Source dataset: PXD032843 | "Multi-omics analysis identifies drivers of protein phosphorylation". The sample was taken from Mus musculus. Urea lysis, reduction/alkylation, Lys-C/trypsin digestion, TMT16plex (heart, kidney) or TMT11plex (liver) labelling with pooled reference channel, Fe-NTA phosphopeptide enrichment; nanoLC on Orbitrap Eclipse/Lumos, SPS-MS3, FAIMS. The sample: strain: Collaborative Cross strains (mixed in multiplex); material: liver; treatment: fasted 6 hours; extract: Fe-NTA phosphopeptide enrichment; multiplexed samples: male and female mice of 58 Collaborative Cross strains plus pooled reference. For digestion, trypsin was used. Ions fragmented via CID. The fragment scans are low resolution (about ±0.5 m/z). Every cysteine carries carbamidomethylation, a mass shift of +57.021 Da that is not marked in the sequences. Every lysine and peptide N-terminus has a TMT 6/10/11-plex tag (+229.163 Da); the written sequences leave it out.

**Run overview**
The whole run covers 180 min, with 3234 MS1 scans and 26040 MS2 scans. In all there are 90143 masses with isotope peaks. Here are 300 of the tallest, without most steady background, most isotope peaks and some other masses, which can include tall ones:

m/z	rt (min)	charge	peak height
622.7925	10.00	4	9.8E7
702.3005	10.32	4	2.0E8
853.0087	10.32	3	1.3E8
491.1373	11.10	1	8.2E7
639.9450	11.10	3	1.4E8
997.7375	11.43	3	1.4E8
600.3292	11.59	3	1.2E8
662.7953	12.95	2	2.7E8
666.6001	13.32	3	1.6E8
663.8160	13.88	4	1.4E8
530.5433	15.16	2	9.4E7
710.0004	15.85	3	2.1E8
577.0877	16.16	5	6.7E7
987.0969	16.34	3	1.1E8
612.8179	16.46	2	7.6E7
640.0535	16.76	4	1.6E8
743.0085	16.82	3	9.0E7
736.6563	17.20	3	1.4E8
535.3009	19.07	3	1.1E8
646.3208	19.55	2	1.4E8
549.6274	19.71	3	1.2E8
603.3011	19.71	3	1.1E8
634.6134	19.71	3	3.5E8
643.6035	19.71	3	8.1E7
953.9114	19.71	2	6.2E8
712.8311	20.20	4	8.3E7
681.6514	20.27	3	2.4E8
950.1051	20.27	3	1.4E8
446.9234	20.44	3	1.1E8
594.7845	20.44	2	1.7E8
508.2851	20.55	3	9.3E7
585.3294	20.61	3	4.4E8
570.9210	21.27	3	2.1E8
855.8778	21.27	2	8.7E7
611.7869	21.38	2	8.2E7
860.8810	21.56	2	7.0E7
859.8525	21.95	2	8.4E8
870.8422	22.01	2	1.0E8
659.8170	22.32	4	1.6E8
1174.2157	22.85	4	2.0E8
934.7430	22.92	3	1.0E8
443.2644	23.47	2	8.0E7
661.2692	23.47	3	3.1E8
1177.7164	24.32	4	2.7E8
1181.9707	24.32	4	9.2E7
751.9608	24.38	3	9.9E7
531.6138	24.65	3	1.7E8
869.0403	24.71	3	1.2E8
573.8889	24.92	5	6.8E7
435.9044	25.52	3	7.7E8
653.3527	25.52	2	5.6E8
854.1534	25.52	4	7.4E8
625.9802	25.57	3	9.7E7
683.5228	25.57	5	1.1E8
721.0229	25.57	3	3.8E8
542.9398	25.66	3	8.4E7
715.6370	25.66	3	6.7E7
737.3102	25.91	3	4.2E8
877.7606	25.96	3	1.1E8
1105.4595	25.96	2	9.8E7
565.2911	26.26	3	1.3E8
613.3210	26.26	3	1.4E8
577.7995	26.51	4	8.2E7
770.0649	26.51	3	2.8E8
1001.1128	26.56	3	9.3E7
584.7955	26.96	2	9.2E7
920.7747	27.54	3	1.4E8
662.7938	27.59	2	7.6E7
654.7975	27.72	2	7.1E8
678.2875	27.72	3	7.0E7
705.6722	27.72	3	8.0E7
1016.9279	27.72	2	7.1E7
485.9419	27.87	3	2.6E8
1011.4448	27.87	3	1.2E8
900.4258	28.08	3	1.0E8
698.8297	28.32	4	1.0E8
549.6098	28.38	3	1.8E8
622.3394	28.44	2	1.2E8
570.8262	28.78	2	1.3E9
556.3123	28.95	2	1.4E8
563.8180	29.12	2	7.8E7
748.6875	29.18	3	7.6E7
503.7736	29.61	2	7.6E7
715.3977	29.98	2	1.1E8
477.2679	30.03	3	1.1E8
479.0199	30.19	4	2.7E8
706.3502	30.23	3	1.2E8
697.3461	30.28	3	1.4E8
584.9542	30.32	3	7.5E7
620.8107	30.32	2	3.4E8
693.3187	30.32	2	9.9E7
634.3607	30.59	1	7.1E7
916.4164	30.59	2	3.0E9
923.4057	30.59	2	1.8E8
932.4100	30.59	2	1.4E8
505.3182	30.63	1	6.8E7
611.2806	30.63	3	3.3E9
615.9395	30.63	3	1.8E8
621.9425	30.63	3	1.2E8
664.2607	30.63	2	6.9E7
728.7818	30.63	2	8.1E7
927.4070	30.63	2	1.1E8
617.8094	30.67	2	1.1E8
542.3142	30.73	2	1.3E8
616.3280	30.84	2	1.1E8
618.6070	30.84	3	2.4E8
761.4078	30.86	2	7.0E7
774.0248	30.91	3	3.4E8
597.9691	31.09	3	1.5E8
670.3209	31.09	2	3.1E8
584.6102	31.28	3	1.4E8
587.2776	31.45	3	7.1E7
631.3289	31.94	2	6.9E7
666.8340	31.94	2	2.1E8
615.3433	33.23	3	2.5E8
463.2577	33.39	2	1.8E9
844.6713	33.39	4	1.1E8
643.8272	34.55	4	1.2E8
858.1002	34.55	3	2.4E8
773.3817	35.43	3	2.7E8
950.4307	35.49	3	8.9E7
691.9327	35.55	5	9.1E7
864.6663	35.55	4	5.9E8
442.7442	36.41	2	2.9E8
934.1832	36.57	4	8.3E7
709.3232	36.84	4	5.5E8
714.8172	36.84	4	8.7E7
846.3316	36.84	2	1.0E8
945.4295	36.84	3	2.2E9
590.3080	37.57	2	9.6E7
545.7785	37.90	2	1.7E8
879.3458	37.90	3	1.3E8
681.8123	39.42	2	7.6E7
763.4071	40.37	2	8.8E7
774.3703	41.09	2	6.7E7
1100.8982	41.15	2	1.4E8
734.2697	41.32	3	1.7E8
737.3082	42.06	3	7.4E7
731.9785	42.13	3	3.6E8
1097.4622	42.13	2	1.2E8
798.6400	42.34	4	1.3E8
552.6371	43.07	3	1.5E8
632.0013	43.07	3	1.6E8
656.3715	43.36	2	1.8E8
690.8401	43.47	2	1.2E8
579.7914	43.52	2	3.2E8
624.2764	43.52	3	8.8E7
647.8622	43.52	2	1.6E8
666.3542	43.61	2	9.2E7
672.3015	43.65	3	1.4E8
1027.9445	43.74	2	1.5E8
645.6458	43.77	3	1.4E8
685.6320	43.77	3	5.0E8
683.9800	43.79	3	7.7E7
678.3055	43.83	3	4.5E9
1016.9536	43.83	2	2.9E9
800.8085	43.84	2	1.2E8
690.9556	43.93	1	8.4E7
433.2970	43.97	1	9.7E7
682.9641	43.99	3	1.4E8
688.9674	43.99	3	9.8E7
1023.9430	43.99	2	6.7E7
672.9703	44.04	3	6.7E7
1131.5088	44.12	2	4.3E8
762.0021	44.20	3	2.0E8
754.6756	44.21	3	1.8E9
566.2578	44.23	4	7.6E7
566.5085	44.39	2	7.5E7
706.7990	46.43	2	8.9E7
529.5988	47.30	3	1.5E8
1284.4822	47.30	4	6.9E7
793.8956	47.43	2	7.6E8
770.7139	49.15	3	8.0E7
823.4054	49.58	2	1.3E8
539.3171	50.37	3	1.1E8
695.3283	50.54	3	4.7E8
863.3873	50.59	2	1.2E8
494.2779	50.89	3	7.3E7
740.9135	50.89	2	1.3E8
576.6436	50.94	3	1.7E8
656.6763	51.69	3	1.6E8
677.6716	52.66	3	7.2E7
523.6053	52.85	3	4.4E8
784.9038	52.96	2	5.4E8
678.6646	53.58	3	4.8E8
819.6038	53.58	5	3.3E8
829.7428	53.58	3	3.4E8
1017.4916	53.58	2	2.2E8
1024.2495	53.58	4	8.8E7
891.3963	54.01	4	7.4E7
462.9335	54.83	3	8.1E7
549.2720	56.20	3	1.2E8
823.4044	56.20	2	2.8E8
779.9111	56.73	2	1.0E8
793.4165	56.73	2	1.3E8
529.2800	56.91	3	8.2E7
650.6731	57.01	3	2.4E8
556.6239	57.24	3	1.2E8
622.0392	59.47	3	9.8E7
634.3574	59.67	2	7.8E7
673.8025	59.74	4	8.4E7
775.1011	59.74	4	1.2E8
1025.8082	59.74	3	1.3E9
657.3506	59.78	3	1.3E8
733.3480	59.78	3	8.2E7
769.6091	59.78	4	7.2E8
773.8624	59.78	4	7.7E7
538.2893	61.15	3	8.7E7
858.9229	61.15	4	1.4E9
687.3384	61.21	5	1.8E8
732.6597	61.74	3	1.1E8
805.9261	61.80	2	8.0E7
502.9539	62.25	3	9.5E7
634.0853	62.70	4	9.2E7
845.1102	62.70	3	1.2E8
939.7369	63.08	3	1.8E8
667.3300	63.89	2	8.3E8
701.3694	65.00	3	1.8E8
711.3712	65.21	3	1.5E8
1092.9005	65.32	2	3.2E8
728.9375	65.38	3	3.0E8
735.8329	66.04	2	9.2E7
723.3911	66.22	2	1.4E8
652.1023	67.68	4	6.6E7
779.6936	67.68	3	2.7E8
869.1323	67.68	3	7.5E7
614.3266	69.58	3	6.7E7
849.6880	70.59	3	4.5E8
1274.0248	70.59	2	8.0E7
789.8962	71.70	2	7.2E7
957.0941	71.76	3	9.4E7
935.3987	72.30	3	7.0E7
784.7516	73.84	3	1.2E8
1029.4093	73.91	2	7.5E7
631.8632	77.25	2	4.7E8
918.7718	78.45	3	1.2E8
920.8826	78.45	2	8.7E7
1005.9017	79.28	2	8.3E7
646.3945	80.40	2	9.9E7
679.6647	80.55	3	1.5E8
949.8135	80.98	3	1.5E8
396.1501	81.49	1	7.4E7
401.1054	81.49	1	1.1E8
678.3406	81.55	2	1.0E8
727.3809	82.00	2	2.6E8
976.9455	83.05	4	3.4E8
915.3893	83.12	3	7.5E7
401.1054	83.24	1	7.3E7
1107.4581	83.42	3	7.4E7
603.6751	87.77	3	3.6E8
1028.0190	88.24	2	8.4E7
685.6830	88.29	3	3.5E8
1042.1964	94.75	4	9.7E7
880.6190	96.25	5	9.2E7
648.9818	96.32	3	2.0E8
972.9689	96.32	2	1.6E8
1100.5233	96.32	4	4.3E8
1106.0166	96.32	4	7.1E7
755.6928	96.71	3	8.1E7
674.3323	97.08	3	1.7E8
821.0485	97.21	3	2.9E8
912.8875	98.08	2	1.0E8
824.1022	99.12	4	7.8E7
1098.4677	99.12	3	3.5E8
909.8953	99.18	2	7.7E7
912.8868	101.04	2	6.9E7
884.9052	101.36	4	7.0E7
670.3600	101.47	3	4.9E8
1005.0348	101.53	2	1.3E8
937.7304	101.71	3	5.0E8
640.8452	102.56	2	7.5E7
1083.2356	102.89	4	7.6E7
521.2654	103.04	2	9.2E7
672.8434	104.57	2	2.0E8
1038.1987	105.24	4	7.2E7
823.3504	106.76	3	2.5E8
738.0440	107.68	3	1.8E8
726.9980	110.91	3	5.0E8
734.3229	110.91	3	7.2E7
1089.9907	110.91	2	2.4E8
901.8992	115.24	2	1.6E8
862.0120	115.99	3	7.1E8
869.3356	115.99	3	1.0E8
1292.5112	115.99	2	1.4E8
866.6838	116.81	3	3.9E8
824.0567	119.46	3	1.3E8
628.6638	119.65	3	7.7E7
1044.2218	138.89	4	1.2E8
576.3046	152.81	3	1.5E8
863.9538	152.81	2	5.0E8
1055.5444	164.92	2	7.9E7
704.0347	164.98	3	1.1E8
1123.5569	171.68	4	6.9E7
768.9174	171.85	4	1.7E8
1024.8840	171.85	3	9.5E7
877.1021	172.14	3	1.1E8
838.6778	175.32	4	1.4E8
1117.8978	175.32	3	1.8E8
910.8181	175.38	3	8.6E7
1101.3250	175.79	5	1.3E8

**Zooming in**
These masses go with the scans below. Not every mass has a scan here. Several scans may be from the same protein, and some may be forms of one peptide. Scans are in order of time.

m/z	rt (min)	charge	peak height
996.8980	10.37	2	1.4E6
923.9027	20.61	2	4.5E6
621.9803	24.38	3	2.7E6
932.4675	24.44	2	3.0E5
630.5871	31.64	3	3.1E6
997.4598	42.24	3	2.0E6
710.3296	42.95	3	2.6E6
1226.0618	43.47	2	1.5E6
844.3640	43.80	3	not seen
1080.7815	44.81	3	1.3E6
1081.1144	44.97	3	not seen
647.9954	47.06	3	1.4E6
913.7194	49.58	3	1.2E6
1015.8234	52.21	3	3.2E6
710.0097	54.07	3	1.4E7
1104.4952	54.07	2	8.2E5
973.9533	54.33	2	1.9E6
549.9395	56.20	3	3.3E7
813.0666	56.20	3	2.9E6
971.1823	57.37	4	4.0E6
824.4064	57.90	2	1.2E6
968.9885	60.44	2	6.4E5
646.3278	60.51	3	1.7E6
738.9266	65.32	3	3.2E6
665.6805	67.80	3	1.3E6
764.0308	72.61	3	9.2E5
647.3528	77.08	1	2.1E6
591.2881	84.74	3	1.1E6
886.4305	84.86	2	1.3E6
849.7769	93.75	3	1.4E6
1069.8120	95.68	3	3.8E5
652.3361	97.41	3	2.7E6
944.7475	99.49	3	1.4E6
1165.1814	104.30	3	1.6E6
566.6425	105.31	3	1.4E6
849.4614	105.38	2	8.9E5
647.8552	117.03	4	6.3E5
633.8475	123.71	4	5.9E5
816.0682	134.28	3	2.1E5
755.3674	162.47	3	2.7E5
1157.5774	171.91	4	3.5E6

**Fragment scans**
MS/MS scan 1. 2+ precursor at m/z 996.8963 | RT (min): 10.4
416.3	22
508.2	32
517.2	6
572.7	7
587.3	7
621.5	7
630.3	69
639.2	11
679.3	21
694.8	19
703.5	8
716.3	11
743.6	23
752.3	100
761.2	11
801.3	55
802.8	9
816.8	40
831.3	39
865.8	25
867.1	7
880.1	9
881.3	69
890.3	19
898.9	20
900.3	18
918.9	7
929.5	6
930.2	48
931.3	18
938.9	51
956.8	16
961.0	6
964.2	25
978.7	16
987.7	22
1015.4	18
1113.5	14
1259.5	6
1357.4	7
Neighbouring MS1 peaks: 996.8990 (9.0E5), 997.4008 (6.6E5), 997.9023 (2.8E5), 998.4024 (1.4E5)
Annotated peaks: 587.3 y5; 716.3 y6; 1113.5 y9; 880.1 b6; 1015.4 y9-H3PO4; 1259.5 b9-H2O; 508.2 y8++ or y9-H3PO4++; 987.7 p-H2O++
Rank 1: DNSSCSVMS(ph)EEPEGR
Posterior probability: 0.25
Lower-ranked matches: anything else 0.75

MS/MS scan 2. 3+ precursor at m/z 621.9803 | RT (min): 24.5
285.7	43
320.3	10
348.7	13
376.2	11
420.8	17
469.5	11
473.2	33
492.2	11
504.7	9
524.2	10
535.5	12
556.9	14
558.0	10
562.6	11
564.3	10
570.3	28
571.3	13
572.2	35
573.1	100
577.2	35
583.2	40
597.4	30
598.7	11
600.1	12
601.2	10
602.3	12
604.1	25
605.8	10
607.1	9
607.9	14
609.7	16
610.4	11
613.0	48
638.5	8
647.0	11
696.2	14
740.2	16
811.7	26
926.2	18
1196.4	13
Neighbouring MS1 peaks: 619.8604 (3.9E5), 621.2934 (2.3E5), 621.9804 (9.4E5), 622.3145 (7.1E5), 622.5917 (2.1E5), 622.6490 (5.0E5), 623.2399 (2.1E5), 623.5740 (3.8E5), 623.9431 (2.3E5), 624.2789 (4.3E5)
Annotated peaks: 376.2 y1; 473.2 y2; 570.3 y3; 285.7 y3++; 469.5 y7++; 562.6 y9++; 572.2 b4; 740.2 b6; 492.2 b9++; 535.5 b10++; 564.3 b11++; 348.7 y5-H3PO4++; 420.8 y7-H3PO4++; 1196.4 b12-H3PO4; 571.3 y3 isotope
Rank 1: SPGTPAGEGSGS(ph)PPK
Posterior probability: 0.98
Lower-ranked matches: none found

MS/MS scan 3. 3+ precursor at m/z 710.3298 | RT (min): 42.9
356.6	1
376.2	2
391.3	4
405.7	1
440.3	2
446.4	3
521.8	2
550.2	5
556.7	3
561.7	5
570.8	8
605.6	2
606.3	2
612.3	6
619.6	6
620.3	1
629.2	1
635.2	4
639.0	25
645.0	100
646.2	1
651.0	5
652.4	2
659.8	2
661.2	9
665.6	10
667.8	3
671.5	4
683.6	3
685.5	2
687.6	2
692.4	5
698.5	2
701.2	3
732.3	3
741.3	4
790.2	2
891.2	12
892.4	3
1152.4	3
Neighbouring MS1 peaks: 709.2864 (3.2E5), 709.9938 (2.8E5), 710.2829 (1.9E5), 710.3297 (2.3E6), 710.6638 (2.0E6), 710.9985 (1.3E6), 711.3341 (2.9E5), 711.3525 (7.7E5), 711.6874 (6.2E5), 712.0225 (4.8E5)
Annotated peaks: 550.2 y3; 891.2 y6; 1152.4 y9; 661.2 y11-H3PO4++; 570.8 b9-H3PO4++; 683.6 b11-H3PO4++; 741.3 b12-H3PO4++; 892.4 y6 isotope
Rank 1: AS(ph)SRVS(ph)GGFPEDSSK
Posterior probability: 0.35
Lower-ranked matches: ASS(ph)RVS(ph)GGFPEDSSK 0.35; AS(ph)S(ph)RVSGGFPEDSSK 0.30

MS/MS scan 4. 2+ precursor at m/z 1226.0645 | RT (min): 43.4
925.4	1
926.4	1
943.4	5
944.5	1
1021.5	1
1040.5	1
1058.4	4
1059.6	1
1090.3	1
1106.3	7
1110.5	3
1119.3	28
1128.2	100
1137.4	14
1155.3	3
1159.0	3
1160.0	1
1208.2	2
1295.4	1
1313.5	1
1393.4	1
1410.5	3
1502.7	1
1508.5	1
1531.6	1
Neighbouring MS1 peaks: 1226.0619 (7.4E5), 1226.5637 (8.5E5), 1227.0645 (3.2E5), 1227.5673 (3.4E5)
Annotated peaks: 943.4 y9; 1058.4 y10; 1393.4 b9; 1508.5 b10; 1295.4 b9-H3PO4; 1410.5 b10-H3PO4; 944.5 y9 isotope; 1059.6 y10 isotope
Rank 1: S(ph)RTS(ph)VQTEDDQLIAGQSAR
Posterior probability: 0.35
Lower-ranked matches: SRT(ph)S(ph)VQTEDDQLIAGQSAR 0.20; S(ph)RT(ph)SVQTEDDQLIAGQSAR 0.15; SRTS(ph)VQT(ph)EDDQLIAGQSAR 0.10; anything else 0.20

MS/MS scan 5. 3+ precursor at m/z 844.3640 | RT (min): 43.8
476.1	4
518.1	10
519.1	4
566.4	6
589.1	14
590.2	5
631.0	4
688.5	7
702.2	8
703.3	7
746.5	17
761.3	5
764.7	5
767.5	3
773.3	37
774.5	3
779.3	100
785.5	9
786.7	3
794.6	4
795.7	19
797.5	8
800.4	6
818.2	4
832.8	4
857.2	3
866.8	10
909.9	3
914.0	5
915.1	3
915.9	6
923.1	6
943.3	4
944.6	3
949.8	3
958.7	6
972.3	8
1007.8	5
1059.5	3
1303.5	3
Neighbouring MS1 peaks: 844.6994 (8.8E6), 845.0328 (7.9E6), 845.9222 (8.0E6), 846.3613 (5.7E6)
Annotated peaks: 518.1 y5; 589.1 y6; 702.2 y7; 943.3 y9; 794.6 b10++; 972.3 b13++; 566.4 b7-H3PO4++; 688.5 b9-H3PO4++; 785.5 b10-H2O++; 866.8 b12-H3PO4++; 923.1 b13-H3PO4++; 958.7 b14-H3PO4++; 797.5 y14-H2O++ or y8-H2O; 519.1 y5 isotope; 590.2 y6 isotope
Rank 1: S(ph)RTS(ph)VQT(ph)EDDQLIAGQSAR
Posterior probability: 0.40
Lower-ranked matches: SRT(ph)S(ph)VQT(ph)EDDQLIAGQSAR 0.25; S(ph)RT(ph)SVQT(ph)EDDQLIAGQSAR 0.15; S(ph)RT(ph)S(ph)VQTEDDQLIAGQSAR 0.05; anything else 0.15

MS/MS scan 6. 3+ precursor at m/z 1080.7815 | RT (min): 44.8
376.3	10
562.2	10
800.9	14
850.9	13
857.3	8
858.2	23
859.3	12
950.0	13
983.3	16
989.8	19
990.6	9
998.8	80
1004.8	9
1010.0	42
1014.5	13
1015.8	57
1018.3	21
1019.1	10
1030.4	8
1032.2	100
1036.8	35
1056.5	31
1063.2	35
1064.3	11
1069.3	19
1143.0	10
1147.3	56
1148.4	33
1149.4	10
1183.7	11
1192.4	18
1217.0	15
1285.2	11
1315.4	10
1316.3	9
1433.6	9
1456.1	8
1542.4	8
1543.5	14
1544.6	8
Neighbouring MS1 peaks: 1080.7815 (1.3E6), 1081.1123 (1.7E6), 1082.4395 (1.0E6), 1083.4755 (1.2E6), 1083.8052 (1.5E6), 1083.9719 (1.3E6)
Annotated peaks: 376.3 y1; 562.2 y3; 858.2 y5; 1285.2 y20++; 1315.4 b10; 1543.5 b12; 800.9 b13++; 1063.2 b17++; 1542.4 y11-H3PO4; 857.3 y13-H3PO4++; 998.8 y15++ or b16++; 1018.3 b7 or y7-H3PO4; 1143.0 b19-H3PO4++ or y18-H3PO4++; 1147.3 b8 or y8-H3PO4; 859.3 y5 isotope; 1316.3 b10 isotope; 1544.6 b12 isotope
Rank 1: TPEDSVCEPANNGVS(ph)EEEES(ph)EGEK
Posterior probability: 0.90
Lower-ranked matches: none found

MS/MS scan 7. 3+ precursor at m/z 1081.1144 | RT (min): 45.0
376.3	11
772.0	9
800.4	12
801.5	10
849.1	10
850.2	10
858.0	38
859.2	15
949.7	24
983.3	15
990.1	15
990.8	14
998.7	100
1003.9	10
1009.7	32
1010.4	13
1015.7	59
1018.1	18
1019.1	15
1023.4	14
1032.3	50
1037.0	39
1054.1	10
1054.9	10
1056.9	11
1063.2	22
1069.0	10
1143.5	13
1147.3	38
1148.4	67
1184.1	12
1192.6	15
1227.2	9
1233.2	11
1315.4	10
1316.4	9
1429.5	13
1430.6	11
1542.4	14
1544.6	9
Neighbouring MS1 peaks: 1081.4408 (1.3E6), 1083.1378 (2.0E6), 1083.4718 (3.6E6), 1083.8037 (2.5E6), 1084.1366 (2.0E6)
Annotated peaks: 858.0 y5; 849.1 y12++; 1147.3 b8; 1315.4 b10; 1429.5 b11; 772.0 b12++; 1227.2 y8-H2O; 1542.4 y11-H3PO4; 800.4 y12-H3PO4++ or b13++; 949.7 y15-H3PO4++ or b16-H3PO4++; 998.7 y15++ or b16++; 1018.1 b7 or y7-H3PO4; 1063.2 b17++ or y17-H3PO4++; 1316.4 b10 isotope; 1430.6 b11 isotope
Rank 1: TPEDSVCEPANNGVS(ph)EEEES(ph)EGEK via the M+1 peak
Posterior probability: 0.40
Lower-ranked matches: TPEDSVCEPANN(deam)GVS(ph)EEEES(ph)EGEK 0.35; TPEDSVCEPAN(deam)NGVS(ph)EEEES(ph)EGEK 0.10; anything else 0.15

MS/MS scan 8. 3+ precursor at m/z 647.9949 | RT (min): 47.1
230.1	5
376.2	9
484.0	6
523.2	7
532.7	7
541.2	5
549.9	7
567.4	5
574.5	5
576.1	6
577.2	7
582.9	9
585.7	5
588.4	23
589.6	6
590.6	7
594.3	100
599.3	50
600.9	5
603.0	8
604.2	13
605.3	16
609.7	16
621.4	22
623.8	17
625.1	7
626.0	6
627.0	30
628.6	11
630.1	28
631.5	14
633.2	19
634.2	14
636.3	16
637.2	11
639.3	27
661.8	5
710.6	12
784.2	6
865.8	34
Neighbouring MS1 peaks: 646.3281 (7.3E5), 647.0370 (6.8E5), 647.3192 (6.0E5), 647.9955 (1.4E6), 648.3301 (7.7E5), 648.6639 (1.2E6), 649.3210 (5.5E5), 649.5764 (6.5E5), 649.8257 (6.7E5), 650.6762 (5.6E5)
Annotated peaks: 376.2 y1; 636.3 y3; 627.0 y8++; 532.7 b6++; 484.0 b6-H3PO4++; 710.6 y9++ or b9++
Rank 1: RHS(ph)MENLELM(ox)K
Posterior probability: 0.90
Lower-ranked matches: none found

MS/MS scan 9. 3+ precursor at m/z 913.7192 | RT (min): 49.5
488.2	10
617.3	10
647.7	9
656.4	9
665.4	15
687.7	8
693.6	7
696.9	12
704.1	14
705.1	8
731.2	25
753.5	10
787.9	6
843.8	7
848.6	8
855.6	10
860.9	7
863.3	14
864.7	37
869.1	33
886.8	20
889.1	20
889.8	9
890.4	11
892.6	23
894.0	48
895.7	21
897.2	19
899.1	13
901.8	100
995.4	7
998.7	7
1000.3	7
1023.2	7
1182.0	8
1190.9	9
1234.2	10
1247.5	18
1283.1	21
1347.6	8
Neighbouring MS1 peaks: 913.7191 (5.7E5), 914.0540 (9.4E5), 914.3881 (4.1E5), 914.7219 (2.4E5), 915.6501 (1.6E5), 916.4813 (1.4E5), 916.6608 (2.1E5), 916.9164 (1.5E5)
Annotated peaks: 488.2 y4; 617.3 y5; 704.1 y6; 1000.3 y8; 1234.2 y10; 696.9 y12++; 855.6 y15++; 899.1 y16++; 731.2 b5; 1347.6 b11; 753.5 b13++; 1190.9 b20++; 1247.5 b21++; 1283.1 b22++; 647.7 y12-H3PO4++; 687.7 y12-H2O++; 889.8 y16-H2O++; 665.4 b11-H2O++; 693.6 b12-H2O++; 787.9 b14-H2O++; 1182.0 b20-H2O++; 705.1 y6 isotope
Rank 1: SLGEDPDSDTTGTSM(ox)S(ph)ESEELAR
Posterior probability: 0.25
Lower-ranked matches: SLGEDPDSDTTGTS(ph)M(ox)SESEELAR 0.25; SLGEDPDS(ph)DTTGTSM(ox)SESEELAR 0.10; SLGEDPDSDTTGT(ph)SM(ox)SESEELAR 0.10; anything else 0.30

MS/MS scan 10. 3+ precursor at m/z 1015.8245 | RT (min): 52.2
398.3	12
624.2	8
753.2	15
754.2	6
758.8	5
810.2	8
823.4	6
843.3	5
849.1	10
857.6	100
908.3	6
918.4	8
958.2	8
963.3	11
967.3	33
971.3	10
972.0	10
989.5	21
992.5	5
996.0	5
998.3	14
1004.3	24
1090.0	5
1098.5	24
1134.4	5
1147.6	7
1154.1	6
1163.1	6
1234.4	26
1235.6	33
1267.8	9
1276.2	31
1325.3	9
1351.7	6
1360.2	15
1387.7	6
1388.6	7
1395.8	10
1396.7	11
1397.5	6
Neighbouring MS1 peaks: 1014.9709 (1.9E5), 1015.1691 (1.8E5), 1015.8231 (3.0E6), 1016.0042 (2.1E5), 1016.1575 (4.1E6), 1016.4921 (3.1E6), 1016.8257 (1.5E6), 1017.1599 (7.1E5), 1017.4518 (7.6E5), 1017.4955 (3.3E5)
Annotated peaks: 849.1 y9; 1234.4 y13; 843.3 y16++; 1276.2 y24++; 1360.2 y26++; 398.3 b2; 624.2 b4; 753.2 b5; 810.2 b6; 1004.3 b8; 918.4 y10-H2O; 908.3 y18-H3PO4++; 857.6 b14-H3PO4++; 963.3 b16-H3PO4++; 1090.0 b18-H2O++; 754.2 b5 isotope
Rank 1: PAPEEGPPELNRQS(ph)PNSSSAATSVASR
Posterior probability: 0.70
Lower-ranked matches: PAPEEGPPELNRQSPNSSSAATSVAS(ph)R 0.05; PAPEEGPPELNRQSPNSSSAATS(ph)VASR 0.05; PAPEEGPPELNRQSPNSS(ph)SAATSVASR 0.05

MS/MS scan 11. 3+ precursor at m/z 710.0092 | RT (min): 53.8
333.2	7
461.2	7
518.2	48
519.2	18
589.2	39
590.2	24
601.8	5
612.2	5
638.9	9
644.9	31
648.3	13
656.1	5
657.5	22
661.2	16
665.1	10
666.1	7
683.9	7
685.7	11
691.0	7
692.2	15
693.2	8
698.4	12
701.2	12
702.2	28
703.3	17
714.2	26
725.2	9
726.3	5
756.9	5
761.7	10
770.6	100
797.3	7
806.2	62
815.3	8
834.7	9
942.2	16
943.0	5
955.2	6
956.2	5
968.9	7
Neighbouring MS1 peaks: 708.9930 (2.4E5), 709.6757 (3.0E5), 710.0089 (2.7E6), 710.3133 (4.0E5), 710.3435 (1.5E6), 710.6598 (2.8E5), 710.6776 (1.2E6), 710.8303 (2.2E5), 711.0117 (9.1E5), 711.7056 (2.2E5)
Annotated peaks: 333.2 y3; 461.2 y4; 518.2 y5; 589.2 y6; 702.2 y7; 815.3 y8; 725.2 b4; 955.2 b6; 657.5 b9++; 714.2 b10++; 770.6 b11++; 806.2 b12++; 834.7 b13++; 942.2 b15++; 648.3 b9-H2O++; 756.9 b12-H3PO4++; 519.2 y5 isotope; 703.3 y7 isotope; 726.3 b4 isotope
Rank 1: TS(ph)VQTEDDQLIAGQSAR
Posterior probability: 0.65
Lower-ranked matches: T(ph)SVQTEDDQLIAGQSAR 0.30

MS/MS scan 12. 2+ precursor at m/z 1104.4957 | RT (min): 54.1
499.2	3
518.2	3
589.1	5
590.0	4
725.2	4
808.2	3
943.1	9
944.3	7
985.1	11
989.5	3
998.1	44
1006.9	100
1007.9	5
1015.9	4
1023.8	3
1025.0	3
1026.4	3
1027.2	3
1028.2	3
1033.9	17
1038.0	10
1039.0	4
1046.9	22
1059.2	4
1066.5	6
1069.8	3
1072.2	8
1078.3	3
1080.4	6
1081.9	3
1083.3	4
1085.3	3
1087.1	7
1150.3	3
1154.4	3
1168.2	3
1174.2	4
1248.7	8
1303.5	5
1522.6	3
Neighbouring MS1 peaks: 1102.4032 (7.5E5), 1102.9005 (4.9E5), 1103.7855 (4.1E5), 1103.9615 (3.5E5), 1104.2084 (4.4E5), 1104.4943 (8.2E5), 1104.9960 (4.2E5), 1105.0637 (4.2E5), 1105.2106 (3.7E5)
Annotated peaks: 518.2 y5; 589.1 y6; 943.1 y9; 725.2 b4; 1150.3 b7; 499.2 b3-H3PO4; 808.2 b5-H3PO4; 944.3 y9 isotope
Rank 1: TS(ph)VQT(ph)EDDQLIAGQSAR
Posterior probability: 0.70
Lower-ranked matches: T(ph)SVQT(ph)EDDQLIAGQSAR 0.10; TS(ph)VQTEDDQLIAGQS(ph)AR 0.05; anything else 0.15

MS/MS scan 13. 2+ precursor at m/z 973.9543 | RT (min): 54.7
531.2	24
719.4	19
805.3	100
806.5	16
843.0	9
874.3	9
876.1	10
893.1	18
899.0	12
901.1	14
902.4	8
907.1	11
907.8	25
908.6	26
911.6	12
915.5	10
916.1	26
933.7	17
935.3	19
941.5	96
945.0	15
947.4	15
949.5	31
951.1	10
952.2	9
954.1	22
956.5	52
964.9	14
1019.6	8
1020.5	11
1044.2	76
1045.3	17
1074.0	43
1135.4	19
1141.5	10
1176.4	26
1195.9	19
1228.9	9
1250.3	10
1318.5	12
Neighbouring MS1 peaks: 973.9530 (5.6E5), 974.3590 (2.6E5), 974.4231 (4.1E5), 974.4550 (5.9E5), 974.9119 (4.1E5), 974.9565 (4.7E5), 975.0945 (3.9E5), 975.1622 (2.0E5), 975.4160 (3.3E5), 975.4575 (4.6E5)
Annotated peaks: 805.3 y7; 531.2 b3; 874.3 y8-H3PO4; 1044.2 b8-H3PO4; 1141.5 b9-H3PO4; 1318.5 b10-H2O or y12-H3PO4; 964.9 p-H2O++; 806.5 y7 isotope; 1045.3 b8-H3PO4 isotope
Rank 1: DADVSEES(ph)PPPLPER
Posterior probability: 0.70
Lower-ranked matches: DADVS(ph)EESPPPLPER 0.10; anything else 0.20

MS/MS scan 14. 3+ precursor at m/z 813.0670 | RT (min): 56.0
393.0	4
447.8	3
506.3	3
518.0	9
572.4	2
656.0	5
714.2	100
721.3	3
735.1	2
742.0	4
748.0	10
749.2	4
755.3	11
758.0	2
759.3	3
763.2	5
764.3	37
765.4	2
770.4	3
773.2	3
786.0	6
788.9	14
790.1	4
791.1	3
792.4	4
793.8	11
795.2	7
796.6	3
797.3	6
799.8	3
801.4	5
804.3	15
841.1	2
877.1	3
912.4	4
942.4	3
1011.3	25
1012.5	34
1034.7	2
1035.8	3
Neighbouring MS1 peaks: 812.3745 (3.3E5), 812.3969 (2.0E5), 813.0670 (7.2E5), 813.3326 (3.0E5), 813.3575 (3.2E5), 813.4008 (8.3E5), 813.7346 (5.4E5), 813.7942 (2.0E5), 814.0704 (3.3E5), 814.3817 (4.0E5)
Annotated peaks: 572.4 y3; 1034.7 y7; 518.0 y7++; 714.2 y10++; 1012.5 y16++; 912.4 b7; 1011.3 b8; 793.8 b14-H3PO4++ or y13-H3PO4++
Rank 1: SPPDQSAVPNT(ph)PPST(ph)PVK
Posterior probability: 0.65
Lower-ranked matches: SPPDQSAVPNT(ph)PPS(ph)TPVK 0.20; anything else 0.15

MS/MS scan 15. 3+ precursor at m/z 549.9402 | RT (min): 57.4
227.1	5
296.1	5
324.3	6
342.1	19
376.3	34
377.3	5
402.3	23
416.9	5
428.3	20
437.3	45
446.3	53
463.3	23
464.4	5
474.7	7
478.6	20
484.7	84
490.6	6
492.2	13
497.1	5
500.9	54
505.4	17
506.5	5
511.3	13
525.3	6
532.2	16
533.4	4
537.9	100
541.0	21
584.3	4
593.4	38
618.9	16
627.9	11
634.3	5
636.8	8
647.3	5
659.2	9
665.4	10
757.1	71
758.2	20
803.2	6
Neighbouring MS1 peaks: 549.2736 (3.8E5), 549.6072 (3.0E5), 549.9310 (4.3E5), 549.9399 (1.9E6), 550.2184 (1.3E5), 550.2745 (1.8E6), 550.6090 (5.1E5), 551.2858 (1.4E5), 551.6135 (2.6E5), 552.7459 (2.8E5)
Annotated peaks: 376.3 y1; 463.3 y2; 665.4 y4; 446.3 y6++; 757.1 b5; 492.2 b7++; 593.4 b9++; 636.8 b10++; 532.2 y3-H2O; 647.3 y4-H2O; 500.9 b8-H3PO4++; 541.0 b8-H2O++; 584.3 b9-H2O++; 627.9 b10-H2O++; 525.3 a3; 377.3 y1 isotope; 464.4 y2 isotope; 758.2 b5 isotope
Rank 1: VS(ph)GGFPEDSSK
Posterior probability: 0.90
Lower-ranked matches: none found

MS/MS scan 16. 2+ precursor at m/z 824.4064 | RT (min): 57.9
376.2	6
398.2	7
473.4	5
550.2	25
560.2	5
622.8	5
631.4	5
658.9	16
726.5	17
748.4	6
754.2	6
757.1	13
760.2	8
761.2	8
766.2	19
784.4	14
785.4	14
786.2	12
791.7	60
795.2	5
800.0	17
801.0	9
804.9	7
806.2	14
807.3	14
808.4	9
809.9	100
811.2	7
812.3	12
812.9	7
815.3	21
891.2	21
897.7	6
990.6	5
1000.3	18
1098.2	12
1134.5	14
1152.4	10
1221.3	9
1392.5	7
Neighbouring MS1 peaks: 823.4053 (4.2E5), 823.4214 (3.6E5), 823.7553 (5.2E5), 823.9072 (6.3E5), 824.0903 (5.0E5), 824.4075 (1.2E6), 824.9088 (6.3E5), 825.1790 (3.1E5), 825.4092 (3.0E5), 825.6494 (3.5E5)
Annotated peaks: 376.2 y1; 550.2 y3; 891.2 y6; 1152.4 y9; 757.1 b5; 1098.2 b8; 1221.3 y10-H3PO4; 398.2 b2-H3PO4; 1000.3 b8-H3PO4; 815.3 p-H2O++
Rank 1: VS(ph)GGFPEDSSK
Posterior probability: 0.99
Lower-ranked matches: none found

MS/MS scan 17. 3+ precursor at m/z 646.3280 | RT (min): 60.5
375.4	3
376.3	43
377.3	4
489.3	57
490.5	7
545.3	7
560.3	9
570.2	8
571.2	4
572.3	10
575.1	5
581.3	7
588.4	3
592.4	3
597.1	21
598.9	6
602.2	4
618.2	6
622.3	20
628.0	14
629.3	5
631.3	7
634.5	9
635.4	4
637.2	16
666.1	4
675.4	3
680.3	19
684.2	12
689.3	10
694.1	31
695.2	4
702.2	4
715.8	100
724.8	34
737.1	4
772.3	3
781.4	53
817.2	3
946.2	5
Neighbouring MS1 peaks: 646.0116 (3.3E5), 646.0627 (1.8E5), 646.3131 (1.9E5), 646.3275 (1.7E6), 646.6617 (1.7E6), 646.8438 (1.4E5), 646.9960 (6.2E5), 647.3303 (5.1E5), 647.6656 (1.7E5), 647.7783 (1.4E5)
Annotated peaks: 376.3 y1; 489.3 y2; 560.3 y3; 622.3 y10++; 694.1 b4; 581.3 b9++; 689.3 b11++; 724.8 b12++; 781.4 b13++; 629.3 y4-H2O; 572.3 b9-H2O++; 597.1 b10-H3PO4++; 680.3 b11-H2O++; 715.8 b12-H2O++; 637.2 b10-H2O++ or b10-NH3++; 377.3 y1 isotope; 490.5 y2 isotope; 695.2 b4 isotope
Rank 1: AS(ph)PEPPDSAESALK
Posterior probability: 0.90
Lower-ranked matches: none found

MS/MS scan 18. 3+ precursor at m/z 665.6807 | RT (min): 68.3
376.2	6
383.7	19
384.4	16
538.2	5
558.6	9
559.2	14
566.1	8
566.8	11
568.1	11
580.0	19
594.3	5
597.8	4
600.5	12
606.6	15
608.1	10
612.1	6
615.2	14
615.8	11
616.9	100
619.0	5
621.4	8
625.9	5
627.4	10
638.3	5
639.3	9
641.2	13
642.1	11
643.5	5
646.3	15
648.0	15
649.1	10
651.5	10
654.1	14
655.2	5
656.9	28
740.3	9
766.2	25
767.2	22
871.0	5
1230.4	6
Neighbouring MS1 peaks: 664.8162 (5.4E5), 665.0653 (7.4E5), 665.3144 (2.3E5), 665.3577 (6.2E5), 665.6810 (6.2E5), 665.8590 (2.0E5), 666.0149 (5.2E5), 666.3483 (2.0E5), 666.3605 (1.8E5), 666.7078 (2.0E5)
Annotated peaks: 383.7 y8++; 559.2 b10++; 615.8 b11++; 538.2 b4-H3PO4; 566.8 b11-H3PO4++; 606.6 b11-H2O++
Rank 1: APS(ph)APPGTGALPPAAPTGR
Posterior probability: 0.40
Lower-ranked matches: APSAPPGT(ph)GALPPAAPTGR 0.20; anything else 0.40

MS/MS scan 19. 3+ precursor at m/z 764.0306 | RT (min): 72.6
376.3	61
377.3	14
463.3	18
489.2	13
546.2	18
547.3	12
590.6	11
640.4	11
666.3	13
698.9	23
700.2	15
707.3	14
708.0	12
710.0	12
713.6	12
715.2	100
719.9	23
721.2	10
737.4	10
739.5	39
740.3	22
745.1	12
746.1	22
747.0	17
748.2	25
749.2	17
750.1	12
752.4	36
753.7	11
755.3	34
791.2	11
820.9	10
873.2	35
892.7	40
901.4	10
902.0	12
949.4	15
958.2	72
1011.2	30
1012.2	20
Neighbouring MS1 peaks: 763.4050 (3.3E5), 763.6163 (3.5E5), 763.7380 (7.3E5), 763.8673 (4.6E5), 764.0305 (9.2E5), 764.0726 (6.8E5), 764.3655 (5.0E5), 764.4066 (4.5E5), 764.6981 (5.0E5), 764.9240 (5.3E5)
Annotated peaks: 376.3 y1; 489.2 y2; 546.2 y3; 748.2 y5; 640.4 y10++; 791.2 y13++; 1011.2 b7; 707.3 b11++; 873.2 b14++; 901.4 b15++; 958.2 b16++; 377.3 y1 isotope; 1012.2 b7 isotope
Rank 1: S(ph)PTDSDVSLDSEDSGLK
Posterior probability: 0.45
Lower-ranked matches: SPTDS(ph)DVSLDSEDSGLK 0.25; SPT(ph)DSDVSLDSEDSGLK 0.15; anything else 0.15

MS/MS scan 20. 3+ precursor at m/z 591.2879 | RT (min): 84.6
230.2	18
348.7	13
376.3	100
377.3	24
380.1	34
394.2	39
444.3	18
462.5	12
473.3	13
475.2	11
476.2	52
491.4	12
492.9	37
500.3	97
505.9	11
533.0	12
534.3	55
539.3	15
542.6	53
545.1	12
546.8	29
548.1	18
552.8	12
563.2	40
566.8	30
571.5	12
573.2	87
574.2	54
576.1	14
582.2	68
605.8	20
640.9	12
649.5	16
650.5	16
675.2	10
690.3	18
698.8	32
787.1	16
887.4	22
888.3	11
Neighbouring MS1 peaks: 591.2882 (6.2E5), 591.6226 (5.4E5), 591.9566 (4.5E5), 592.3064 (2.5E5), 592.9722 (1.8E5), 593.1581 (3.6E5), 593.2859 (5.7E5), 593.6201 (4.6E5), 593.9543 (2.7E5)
Annotated peaks: 376.3 y1; 675.2 y3; 887.4 y5; 444.3 y5++; 492.9 y6++; 576.1 y7++; 605.8 b9++; 698.8 b10++; 394.2 b6-H3PO4++; 500.3 b8-H3PO4++; 377.3 y1 isotope; 888.3 y5 isotope
Rank 1: SSCGS(ph)PPDLWK
Posterior probability: 0.65
Lower-ranked matches: SS(ph)CGSPPDLWK 0.20; S(ph)SCGSPPDLWK 0.15

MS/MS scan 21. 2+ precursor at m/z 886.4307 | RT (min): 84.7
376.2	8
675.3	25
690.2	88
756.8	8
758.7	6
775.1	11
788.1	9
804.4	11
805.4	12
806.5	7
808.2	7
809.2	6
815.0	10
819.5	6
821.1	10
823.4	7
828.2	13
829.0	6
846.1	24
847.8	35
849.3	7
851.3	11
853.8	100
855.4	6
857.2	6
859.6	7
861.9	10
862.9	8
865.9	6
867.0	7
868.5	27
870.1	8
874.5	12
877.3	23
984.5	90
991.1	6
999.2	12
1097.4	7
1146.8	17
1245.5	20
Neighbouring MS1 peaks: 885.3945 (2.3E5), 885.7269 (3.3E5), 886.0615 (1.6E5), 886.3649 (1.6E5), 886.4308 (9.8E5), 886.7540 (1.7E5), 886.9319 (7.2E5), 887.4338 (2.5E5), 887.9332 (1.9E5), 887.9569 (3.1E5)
Annotated peaks: 675.3 y3; 984.5 y6; 788.1 b5; 1097.4 b8; 690.2 b5-H3PO4; 867.0 b6-H2O; 999.2 b8-H3PO4; 857.2 a6; 376.2 y1 or a2; 877.3 p-H2O++
Rank 1: SSCGS(ph)PPDLWK
Posterior probability: 0.55
Lower-ranked matches: S(ph)SCGSPPDLWK 0.20; SS(ph)CGSPPDLWK 0.15

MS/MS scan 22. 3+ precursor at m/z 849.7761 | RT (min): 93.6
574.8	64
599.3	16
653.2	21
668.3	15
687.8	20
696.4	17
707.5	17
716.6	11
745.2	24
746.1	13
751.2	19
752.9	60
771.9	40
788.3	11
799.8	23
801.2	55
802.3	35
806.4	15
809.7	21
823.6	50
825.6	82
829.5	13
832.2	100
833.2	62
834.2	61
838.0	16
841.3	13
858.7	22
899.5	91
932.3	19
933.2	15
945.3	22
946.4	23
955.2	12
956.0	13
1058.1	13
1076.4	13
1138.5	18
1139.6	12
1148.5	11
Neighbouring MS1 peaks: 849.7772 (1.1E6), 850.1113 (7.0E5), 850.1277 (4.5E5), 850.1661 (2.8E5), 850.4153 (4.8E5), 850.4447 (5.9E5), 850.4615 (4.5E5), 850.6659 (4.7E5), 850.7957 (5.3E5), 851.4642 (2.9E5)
Annotated peaks: 832.2 y5; 751.2 y12++; 799.8 y13++; 599.3 b3; 745.2 b12++; 858.7 b14++; 696.4 b12-H3PO4++; 752.9 b13-H3PO4++; 809.7 b14-H3PO4++; 668.3 b4-H3PO4 or b11-H3PO4++; 833.2 y5 isotope
Rank 1: QQLS(ph)PSPGQEAGILPETEK
Posterior probability: 0.75
Lower-ranked matches: QQLSPS(ph)PGQEAGILPETEK 0.10

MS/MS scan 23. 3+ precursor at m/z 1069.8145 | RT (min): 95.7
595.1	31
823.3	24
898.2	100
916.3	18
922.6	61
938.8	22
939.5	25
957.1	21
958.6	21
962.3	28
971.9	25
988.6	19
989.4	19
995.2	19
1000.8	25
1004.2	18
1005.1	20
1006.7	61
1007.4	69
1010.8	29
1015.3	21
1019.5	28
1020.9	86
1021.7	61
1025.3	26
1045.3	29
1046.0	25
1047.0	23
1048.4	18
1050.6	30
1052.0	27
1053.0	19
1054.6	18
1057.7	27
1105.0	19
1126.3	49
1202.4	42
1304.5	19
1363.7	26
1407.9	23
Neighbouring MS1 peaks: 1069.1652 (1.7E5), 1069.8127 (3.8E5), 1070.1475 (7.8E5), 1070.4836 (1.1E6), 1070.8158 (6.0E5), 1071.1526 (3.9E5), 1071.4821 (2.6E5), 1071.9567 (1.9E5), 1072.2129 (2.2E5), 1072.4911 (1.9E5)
Annotated peaks: 916.3 y17++; 1407.9 y27++; 595.1 b3; 823.3 b5; 922.6 b6; 1019.5 b7; 938.8 b16++; 1126.3 b20++; 1304.5 y13-H3PO4; 1050.6 y20-H2O++; 1046.0 y21-H3PO4++
Rank 1: YSDVEVPASVTGHSFASDGDSGTCS(ph)PLR
Posterior probability: 0.70
Lower-ranked matches: YSDVEVPASVTGHSFASDGDS(ph)GTCSPLR 0.10; YSDVEVPASVTGHSFASDGDSGT(ph)CSPLR 0.05; anything else 0.15

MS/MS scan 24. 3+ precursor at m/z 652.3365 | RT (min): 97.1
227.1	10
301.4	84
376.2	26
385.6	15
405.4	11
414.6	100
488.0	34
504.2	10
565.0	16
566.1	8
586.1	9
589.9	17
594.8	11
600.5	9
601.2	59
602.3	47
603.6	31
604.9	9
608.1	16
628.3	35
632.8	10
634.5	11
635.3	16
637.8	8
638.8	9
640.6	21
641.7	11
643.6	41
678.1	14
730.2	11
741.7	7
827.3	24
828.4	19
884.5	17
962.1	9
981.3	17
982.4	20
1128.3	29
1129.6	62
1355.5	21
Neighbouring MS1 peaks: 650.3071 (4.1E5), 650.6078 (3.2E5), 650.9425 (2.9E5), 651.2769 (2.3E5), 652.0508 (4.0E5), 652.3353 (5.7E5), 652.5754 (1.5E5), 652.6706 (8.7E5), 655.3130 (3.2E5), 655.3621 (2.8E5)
Annotated peaks: 376.2 y1; 504.2 y2; 601.2 y3; 301.4 y3++; 730.2 y4; 827.3 y5; 414.6 y5++; 488.0 y6++; 586.1 b4; 981.3 b7; 1128.3 b8; 565.0 b8++; 678.1 b10++; 741.7 b12-H3PO4++
Rank 1: TSPAS(ph)LDFPEPQK
Posterior probability: 0.60
Lower-ranked matches: TS(ph)PASLDFPEPQK 0.35

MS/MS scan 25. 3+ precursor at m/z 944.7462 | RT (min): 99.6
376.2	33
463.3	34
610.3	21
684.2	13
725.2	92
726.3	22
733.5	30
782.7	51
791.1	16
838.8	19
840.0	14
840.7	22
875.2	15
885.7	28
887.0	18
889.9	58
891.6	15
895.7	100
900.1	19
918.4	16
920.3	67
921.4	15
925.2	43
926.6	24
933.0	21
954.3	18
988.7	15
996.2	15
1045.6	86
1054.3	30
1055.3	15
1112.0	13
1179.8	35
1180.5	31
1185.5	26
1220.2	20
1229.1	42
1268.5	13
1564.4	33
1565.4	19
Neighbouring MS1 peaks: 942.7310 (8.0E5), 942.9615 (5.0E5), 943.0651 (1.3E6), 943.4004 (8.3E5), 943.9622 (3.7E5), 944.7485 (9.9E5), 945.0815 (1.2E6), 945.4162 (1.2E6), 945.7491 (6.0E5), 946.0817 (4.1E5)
Annotated peaks: 376.2 y1; 463.3 y2; 610.3 y3; 725.2 y4; 925.2 y6; 1268.5 y9; 733.5 b10++; 1564.4 b11; 782.7 b11++; 889.9 b13++; 954.3 b14++; 1112.0 b17++; 1185.5 b18++; 1229.1 b19++; 791.1 b12-H3PO4++; 988.7 b15-H2O++; 1045.6 b16-H2O++; 1179.8 b19-H3PO4++; 1220.2 b19-H2O++; 684.2 y10++ or b10-H3PO4++; 840.7 b13-H3PO4++ or b12++; 1054.3 b16++ or y7; 726.3 y4 isotope; 1565.4 b11 isotope
Rank 1: GQES(ph)SS(ph)DQEQVDVESIDFSK
Posterior probability: 0.30
Lower-ranked matches: GQES(ph)S(ph)SDQEQVDVESIDFSK 0.30; GQESS(ph)S(ph)DQEQVDVESIDFSK 0.25

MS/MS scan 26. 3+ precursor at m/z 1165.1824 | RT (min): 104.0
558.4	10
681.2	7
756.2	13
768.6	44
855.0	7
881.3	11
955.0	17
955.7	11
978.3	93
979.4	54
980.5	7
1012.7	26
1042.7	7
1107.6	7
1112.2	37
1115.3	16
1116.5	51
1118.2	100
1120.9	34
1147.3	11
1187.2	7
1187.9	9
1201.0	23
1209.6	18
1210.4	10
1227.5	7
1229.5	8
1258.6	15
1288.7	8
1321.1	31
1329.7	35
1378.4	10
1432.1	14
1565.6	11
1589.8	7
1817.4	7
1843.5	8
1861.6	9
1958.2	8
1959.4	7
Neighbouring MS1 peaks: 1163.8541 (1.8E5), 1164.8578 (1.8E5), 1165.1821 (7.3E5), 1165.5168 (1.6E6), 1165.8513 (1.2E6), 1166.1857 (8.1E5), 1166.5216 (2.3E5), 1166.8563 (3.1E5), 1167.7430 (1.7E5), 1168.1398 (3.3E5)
Annotated peaks: 681.2 y4; 881.3 y6; 978.3 y7; 1115.3 y8; 558.4 y8++; 768.6 y12++; 955.0 y15++; 1012.7 y16++; 1321.1 y21++; 1378.4 y22++; 1843.5 b14; 1258.6 b20++; 756.2 b6-H3PO4; 1042.7 b17-H2O++; 1209.6 b20-H3PO4++; 1432.1 b24-H3PO4++; 979.4 y7 isotope
Rank 1: SGPTS(ph)DNEEEDDEEDGSYLHPSLFASK
Posterior probability: 0.35
Lower-ranked matches: S(ph)GPTSDNEEEDDEEDGSYLHPSLFASK 0.30; SGPT(ph)SDNEEEDDEEDGSYLHPSLFASK 0.20

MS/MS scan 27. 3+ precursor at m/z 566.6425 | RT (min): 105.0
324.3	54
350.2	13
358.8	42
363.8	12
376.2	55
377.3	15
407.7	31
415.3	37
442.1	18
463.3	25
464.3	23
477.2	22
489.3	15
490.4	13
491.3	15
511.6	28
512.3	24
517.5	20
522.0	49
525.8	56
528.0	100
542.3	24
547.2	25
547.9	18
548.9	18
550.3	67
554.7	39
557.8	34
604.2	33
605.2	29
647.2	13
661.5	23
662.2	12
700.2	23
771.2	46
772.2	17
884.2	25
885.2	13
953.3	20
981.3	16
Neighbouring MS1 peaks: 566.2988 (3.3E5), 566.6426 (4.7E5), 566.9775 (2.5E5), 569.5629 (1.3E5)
Annotated peaks: 376.2 y1; 463.3 y2; 550.3 y3; 647.2 y4; 324.3 y4++; 407.7 y5++; 700.2 b4; 771.2 b5; 662.2 b10++; 358.8 y5-H3PO4++; 415.3 y6-H3PO4++; 477.2 b7-H3PO4++; 525.8 b8-H3PO4++ or b7++; 377.3 y1 isotope; 772.2 b5 isotope
Rank 1: LLDEALS(ph)PSSK
Posterior probability: 0.99
Lower-ranked matches: none found

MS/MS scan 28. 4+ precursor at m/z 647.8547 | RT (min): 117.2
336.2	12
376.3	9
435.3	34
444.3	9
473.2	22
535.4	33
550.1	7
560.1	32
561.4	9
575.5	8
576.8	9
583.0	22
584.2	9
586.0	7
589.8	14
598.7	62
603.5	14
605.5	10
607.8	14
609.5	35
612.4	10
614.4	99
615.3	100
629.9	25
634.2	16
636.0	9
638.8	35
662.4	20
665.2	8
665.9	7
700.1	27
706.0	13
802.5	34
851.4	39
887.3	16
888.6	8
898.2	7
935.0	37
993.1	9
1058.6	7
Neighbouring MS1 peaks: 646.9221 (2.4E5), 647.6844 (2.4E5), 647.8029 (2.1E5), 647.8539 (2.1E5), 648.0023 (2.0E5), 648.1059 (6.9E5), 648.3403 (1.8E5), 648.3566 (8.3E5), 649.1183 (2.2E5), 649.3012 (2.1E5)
Annotated peaks: 376.3 y1; 665.2 y10++; 851.4 y14++; 802.5 y14-H3PO4++ or y13++
Rank 1: TAPVTSTPSSTPIPALS(ph)PPTK
Posterior probability: 0.65
Lower-ranked matches: anything else 0.35

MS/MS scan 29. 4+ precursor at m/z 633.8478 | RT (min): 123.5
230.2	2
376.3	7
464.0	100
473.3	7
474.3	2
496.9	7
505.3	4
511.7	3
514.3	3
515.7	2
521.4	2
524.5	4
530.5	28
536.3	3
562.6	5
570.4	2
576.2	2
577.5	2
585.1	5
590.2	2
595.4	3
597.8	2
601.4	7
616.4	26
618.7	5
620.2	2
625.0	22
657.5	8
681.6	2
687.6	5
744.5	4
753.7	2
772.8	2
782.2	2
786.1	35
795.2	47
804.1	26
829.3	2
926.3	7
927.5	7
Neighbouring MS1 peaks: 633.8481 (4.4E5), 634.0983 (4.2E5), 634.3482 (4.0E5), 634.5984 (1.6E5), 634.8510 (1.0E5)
Annotated peaks: 376.3 y1; 473.3 y2; 464.0 y6++; 514.3 y7++; 530.5 b3; 601.4 b4; 804.1 b13++; 618.7 b10-H3PO4++; 744.5 b12-H2O++; 474.3 y2 isotope
Rank 1: RGSADIIPLT(ph)ATTPPCVPK
Posterior probability: 0.50
Lower-ranked matches: RGSADIIPLTATT(ph)PPCVPK 0.20; RGSADIIPLTAT(ph)TPPCVPK 0.10; RGS(ph)ADIIPLTATTPPCVPK 0.05

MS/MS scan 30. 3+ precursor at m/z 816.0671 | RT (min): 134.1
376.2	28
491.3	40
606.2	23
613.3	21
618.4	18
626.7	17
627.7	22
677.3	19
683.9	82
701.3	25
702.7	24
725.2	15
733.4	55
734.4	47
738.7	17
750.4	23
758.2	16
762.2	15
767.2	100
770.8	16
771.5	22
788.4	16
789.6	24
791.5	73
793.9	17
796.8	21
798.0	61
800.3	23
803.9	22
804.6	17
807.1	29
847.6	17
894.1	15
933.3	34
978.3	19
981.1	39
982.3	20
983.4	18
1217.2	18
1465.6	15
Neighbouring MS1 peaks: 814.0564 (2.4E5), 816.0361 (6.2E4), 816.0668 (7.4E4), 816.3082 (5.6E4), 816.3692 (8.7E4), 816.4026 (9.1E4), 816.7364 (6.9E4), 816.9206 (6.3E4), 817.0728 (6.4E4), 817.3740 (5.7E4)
Annotated peaks: 376.2 y1; 491.3 y2; 677.3 y3; 734.4 y4; 702.7 y10++; 627.7 b9++; 683.9 b10++; 1465.6 b11; 733.4 b11++; 978.3 b15++; 750.4 y11-H2O++; 793.9 y12-H2O++; 618.4 b9-H2O++; 613.3 a3
Rank 1: FS(ph)PNSSNPIIVSCGWDK
Posterior probability: 0.40
Lower-ranked matches: FSPNSS(ph)NPIIVSCGWDK 0.35; FSPNS(ph)SNPIIVSCGWDK 0.15

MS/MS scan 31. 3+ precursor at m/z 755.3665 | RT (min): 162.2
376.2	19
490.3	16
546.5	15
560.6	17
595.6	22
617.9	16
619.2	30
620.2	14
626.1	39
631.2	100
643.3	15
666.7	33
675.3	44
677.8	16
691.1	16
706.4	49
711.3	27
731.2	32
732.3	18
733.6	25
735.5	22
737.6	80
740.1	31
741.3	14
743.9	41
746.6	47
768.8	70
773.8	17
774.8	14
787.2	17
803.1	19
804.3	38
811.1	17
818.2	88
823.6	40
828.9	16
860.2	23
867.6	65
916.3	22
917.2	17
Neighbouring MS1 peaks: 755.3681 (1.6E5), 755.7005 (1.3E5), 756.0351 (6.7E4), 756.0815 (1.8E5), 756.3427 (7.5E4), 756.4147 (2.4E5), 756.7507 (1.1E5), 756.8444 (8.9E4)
Annotated peaks: 675.3 y5; 803.1 y6; 916.3 y7; 823.6 y14++; 619.2 b4; 731.2 b12++; 860.2 b14++; 811.1 b14-H3PO4++; 867.6 b15-H3PO4++; 620.2 b4 isotope
Rank 1: AACSPPS(ph)PSALIQELEER
Posterior probability: 0.75
Lower-ranked matches: AACSPPSPS(ph)ALIQELEER 0.15; AACS(ph)PPSPSALIQELEER 0.05

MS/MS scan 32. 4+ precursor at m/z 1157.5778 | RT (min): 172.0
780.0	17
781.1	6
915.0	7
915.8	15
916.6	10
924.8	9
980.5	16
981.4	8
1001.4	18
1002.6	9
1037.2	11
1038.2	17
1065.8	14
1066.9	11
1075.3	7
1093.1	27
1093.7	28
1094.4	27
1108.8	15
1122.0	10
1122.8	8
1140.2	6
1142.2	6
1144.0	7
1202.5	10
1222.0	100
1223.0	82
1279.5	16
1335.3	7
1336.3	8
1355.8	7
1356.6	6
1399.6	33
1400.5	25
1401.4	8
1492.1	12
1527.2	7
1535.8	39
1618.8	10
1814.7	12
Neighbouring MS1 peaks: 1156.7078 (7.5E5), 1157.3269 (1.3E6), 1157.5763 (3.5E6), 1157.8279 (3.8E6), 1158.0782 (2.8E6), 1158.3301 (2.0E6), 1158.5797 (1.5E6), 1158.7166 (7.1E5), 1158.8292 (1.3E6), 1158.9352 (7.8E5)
Annotated peaks: 780.0 y14++; 1093.1 y20++; 1037.2 b16++; 1065.8 b17++; 1122.0 b18++; 1222.0 b20++; 1399.6 b23++; 1144.0 y22-H3PO4++; 1001.4 a7
Rank 1: QLTACPELPHNVQEILGLAQPEEPSSPSPPVSPM(ox)PLS(ph)PTR via the M+1 peak
Posterior probability: 0.35
Lower-ranked matches: QLTACPELPHNVQEILGLAQPEEPSSPSPPVS(ph)PM(ox)PLSPTR via the M+1 peak 0.05; QLTACPELPHNVQEILGLAQPEEPSSPS(ph)PPVSPM(ox)PLSPTR via the M+1 peak 0.05; anything else 0.55

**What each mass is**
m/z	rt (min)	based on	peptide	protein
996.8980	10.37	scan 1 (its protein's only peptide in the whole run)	DNSSCSVMS(ph)EEPEGR (only a guess)	Nectin4, if the peptide is right (rests on one peptide)
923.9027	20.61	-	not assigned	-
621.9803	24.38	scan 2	SPGTPAGEGSGS(ph)PPK	Add1
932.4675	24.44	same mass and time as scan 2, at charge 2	SPGTPAGEGSGS(ph)PPK	Add1
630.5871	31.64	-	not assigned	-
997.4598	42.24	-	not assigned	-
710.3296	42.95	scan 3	AS(ph)SRVS(ph)GGFPEDSSK (site uncertain)	Stx7
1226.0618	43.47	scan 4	S(ph)RTS(ph)VQTEDDQLIAGQSAR (only a guess)	Ctnna1 (or a close relative), if the peptide is right
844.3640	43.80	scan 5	S(ph)RTS(ph)VQT(ph)EDDQLIAGQSAR (site uncertain)	Ctnna1 (or a close relative)
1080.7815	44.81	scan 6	TPEDSVCEPANNGVS(ph)EEEES(ph)EGEK	Srfbp1
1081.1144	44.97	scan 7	TPEDSVCEPANNGVS(ph)EEEES(ph)EGEK via the M+1 peak (uncertain)	Srfbp1
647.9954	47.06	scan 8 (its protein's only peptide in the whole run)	RHS(ph)MENLELM(ox)K	Gpsm2 (rests on one peptide)
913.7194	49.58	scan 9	SLGEDPDSDTTGTSM(ox)S(ph)ESEELAR (only a guess)	Ogfr, if the peptide is right
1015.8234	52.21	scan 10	PAPEEGPPELNRQS(ph)PNSSSAATSVASR (site uncertain)	Irf2bpl
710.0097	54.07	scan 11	TS(ph)VQTEDDQLIAGQSAR (site uncertain)	Ctnna1 (or a close relative)
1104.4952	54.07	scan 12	TS(ph)VQT(ph)EDDQLIAGQSAR (site uncertain)	Ctnna1 (or a close relative)
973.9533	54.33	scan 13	DADVSEES(ph)PPPLPER (site uncertain)	Ptpn12
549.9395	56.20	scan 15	VS(ph)GGFPEDSSK	Stx7
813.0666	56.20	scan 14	SPPDQSAVPNT(ph)PPST(ph)PVK (site uncertain)	Add1
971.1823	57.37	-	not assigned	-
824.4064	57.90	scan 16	VS(ph)GGFPEDSSK	Stx7
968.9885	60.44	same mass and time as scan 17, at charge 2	AS(ph)PEPPDSAESALK	Irf2bpl
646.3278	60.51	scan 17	AS(ph)PEPPDSAESALK	Irf2bpl
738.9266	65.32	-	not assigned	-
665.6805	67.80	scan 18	APS(ph)APPGTGALPPAAPTGR (only a guess)	Irf2bpl, if the peptide is right
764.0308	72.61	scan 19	S(ph)PTDSDVSLDSEDSGLK (site uncertain)	Synpo (or a close relative)
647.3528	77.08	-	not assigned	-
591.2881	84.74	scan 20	SSCGS(ph)PPDLWK (site uncertain)	Champ1
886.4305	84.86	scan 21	SSCGS(ph)PPDLWK (site uncertain)	Champ1
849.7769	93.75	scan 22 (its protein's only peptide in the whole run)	QQLS(ph)PSPGQEAGILPETEK (site uncertain)	Cpeb4 (rests on one peptide)
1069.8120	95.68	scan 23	YSDVEVPASVTGHSFASDGDSGTCS(ph)PLR (site uncertain)	Add1
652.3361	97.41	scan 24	TSPAS(ph)LDFPEPQK (site uncertain)	Champ1
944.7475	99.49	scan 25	GQES(ph)SS(ph)DQEQVDVESIDFSK (site uncertain)	Champ1
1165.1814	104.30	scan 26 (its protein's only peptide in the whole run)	SGPTS(ph)DNEEEDDEEDGSYLHPSLFASK (site uncertain)	Sfswap (rests on one peptide)
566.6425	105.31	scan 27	LLDEALS(ph)PSSK	Champ1
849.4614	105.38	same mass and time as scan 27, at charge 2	LLDEALS(ph)PSSK	Champ1
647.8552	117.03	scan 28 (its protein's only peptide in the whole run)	TAPVTSTPSSTPIPALS(ph)PPTK (uncertain)	Pogz, if the peptide is right (rests on one peptide)
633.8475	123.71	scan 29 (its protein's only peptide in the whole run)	RGSADIIPLT(ph)ATTPPCVPK (site uncertain)	Sh3pxd2a (rests on one peptide)
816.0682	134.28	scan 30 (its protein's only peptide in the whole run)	FS(ph)PNSSNPIIVSCGWDK (site uncertain)	Rack1 (rests on one peptide)
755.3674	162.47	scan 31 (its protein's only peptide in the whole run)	AACSPPS(ph)PSALIQELEER (site uncertain)	Lzts3 (rests on one peptide)
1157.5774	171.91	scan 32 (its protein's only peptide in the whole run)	QLTACPELPHNVQEILGLAQPEEPSSPSPPVSPM(ox)PLS(ph)PTR via the M+1 peak (only a guess)	Tbc1d17, if the peptide is right (rests on one peptide)

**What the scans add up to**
- Scans 2, 14 and 23: 3 peptides of Alpha-adducin (Add1, Q9QYC0). These scans cover residues 355-369, 407-434 and 600-617 of its 735 residues.
- Scans 3, 15 and 16: 2 peptides of Syntaxin-7 (Stx7, O70439). These scans cover residues 124-138 of its 261 residues.
- Scans 5, 11 and 12: 2 peptides of Catenin alpha-1 (Ctnna1, P26231). These scans cover residues 652-670 of its 906 residues. Each could also come from a close relative. Scan 4 may belong here too.
- Scans 10 and 17: 2 peptides of Probable E3 ubiquitin-protein ligase IRF2BPL (Irf2bpl, Q8K3X4). These scans cover residues 182-208 and 525-538 of its 775 residues. Scan 18 may belong here too.
- Scans 20, 21, 24, 25 and 27: 4 peptides of Chromosome alignment-maintaining phosphoprotein 1 (Champ1, Q8K327). These scans cover residues 447-470, 597-607 and 638-657 of its 802 residues.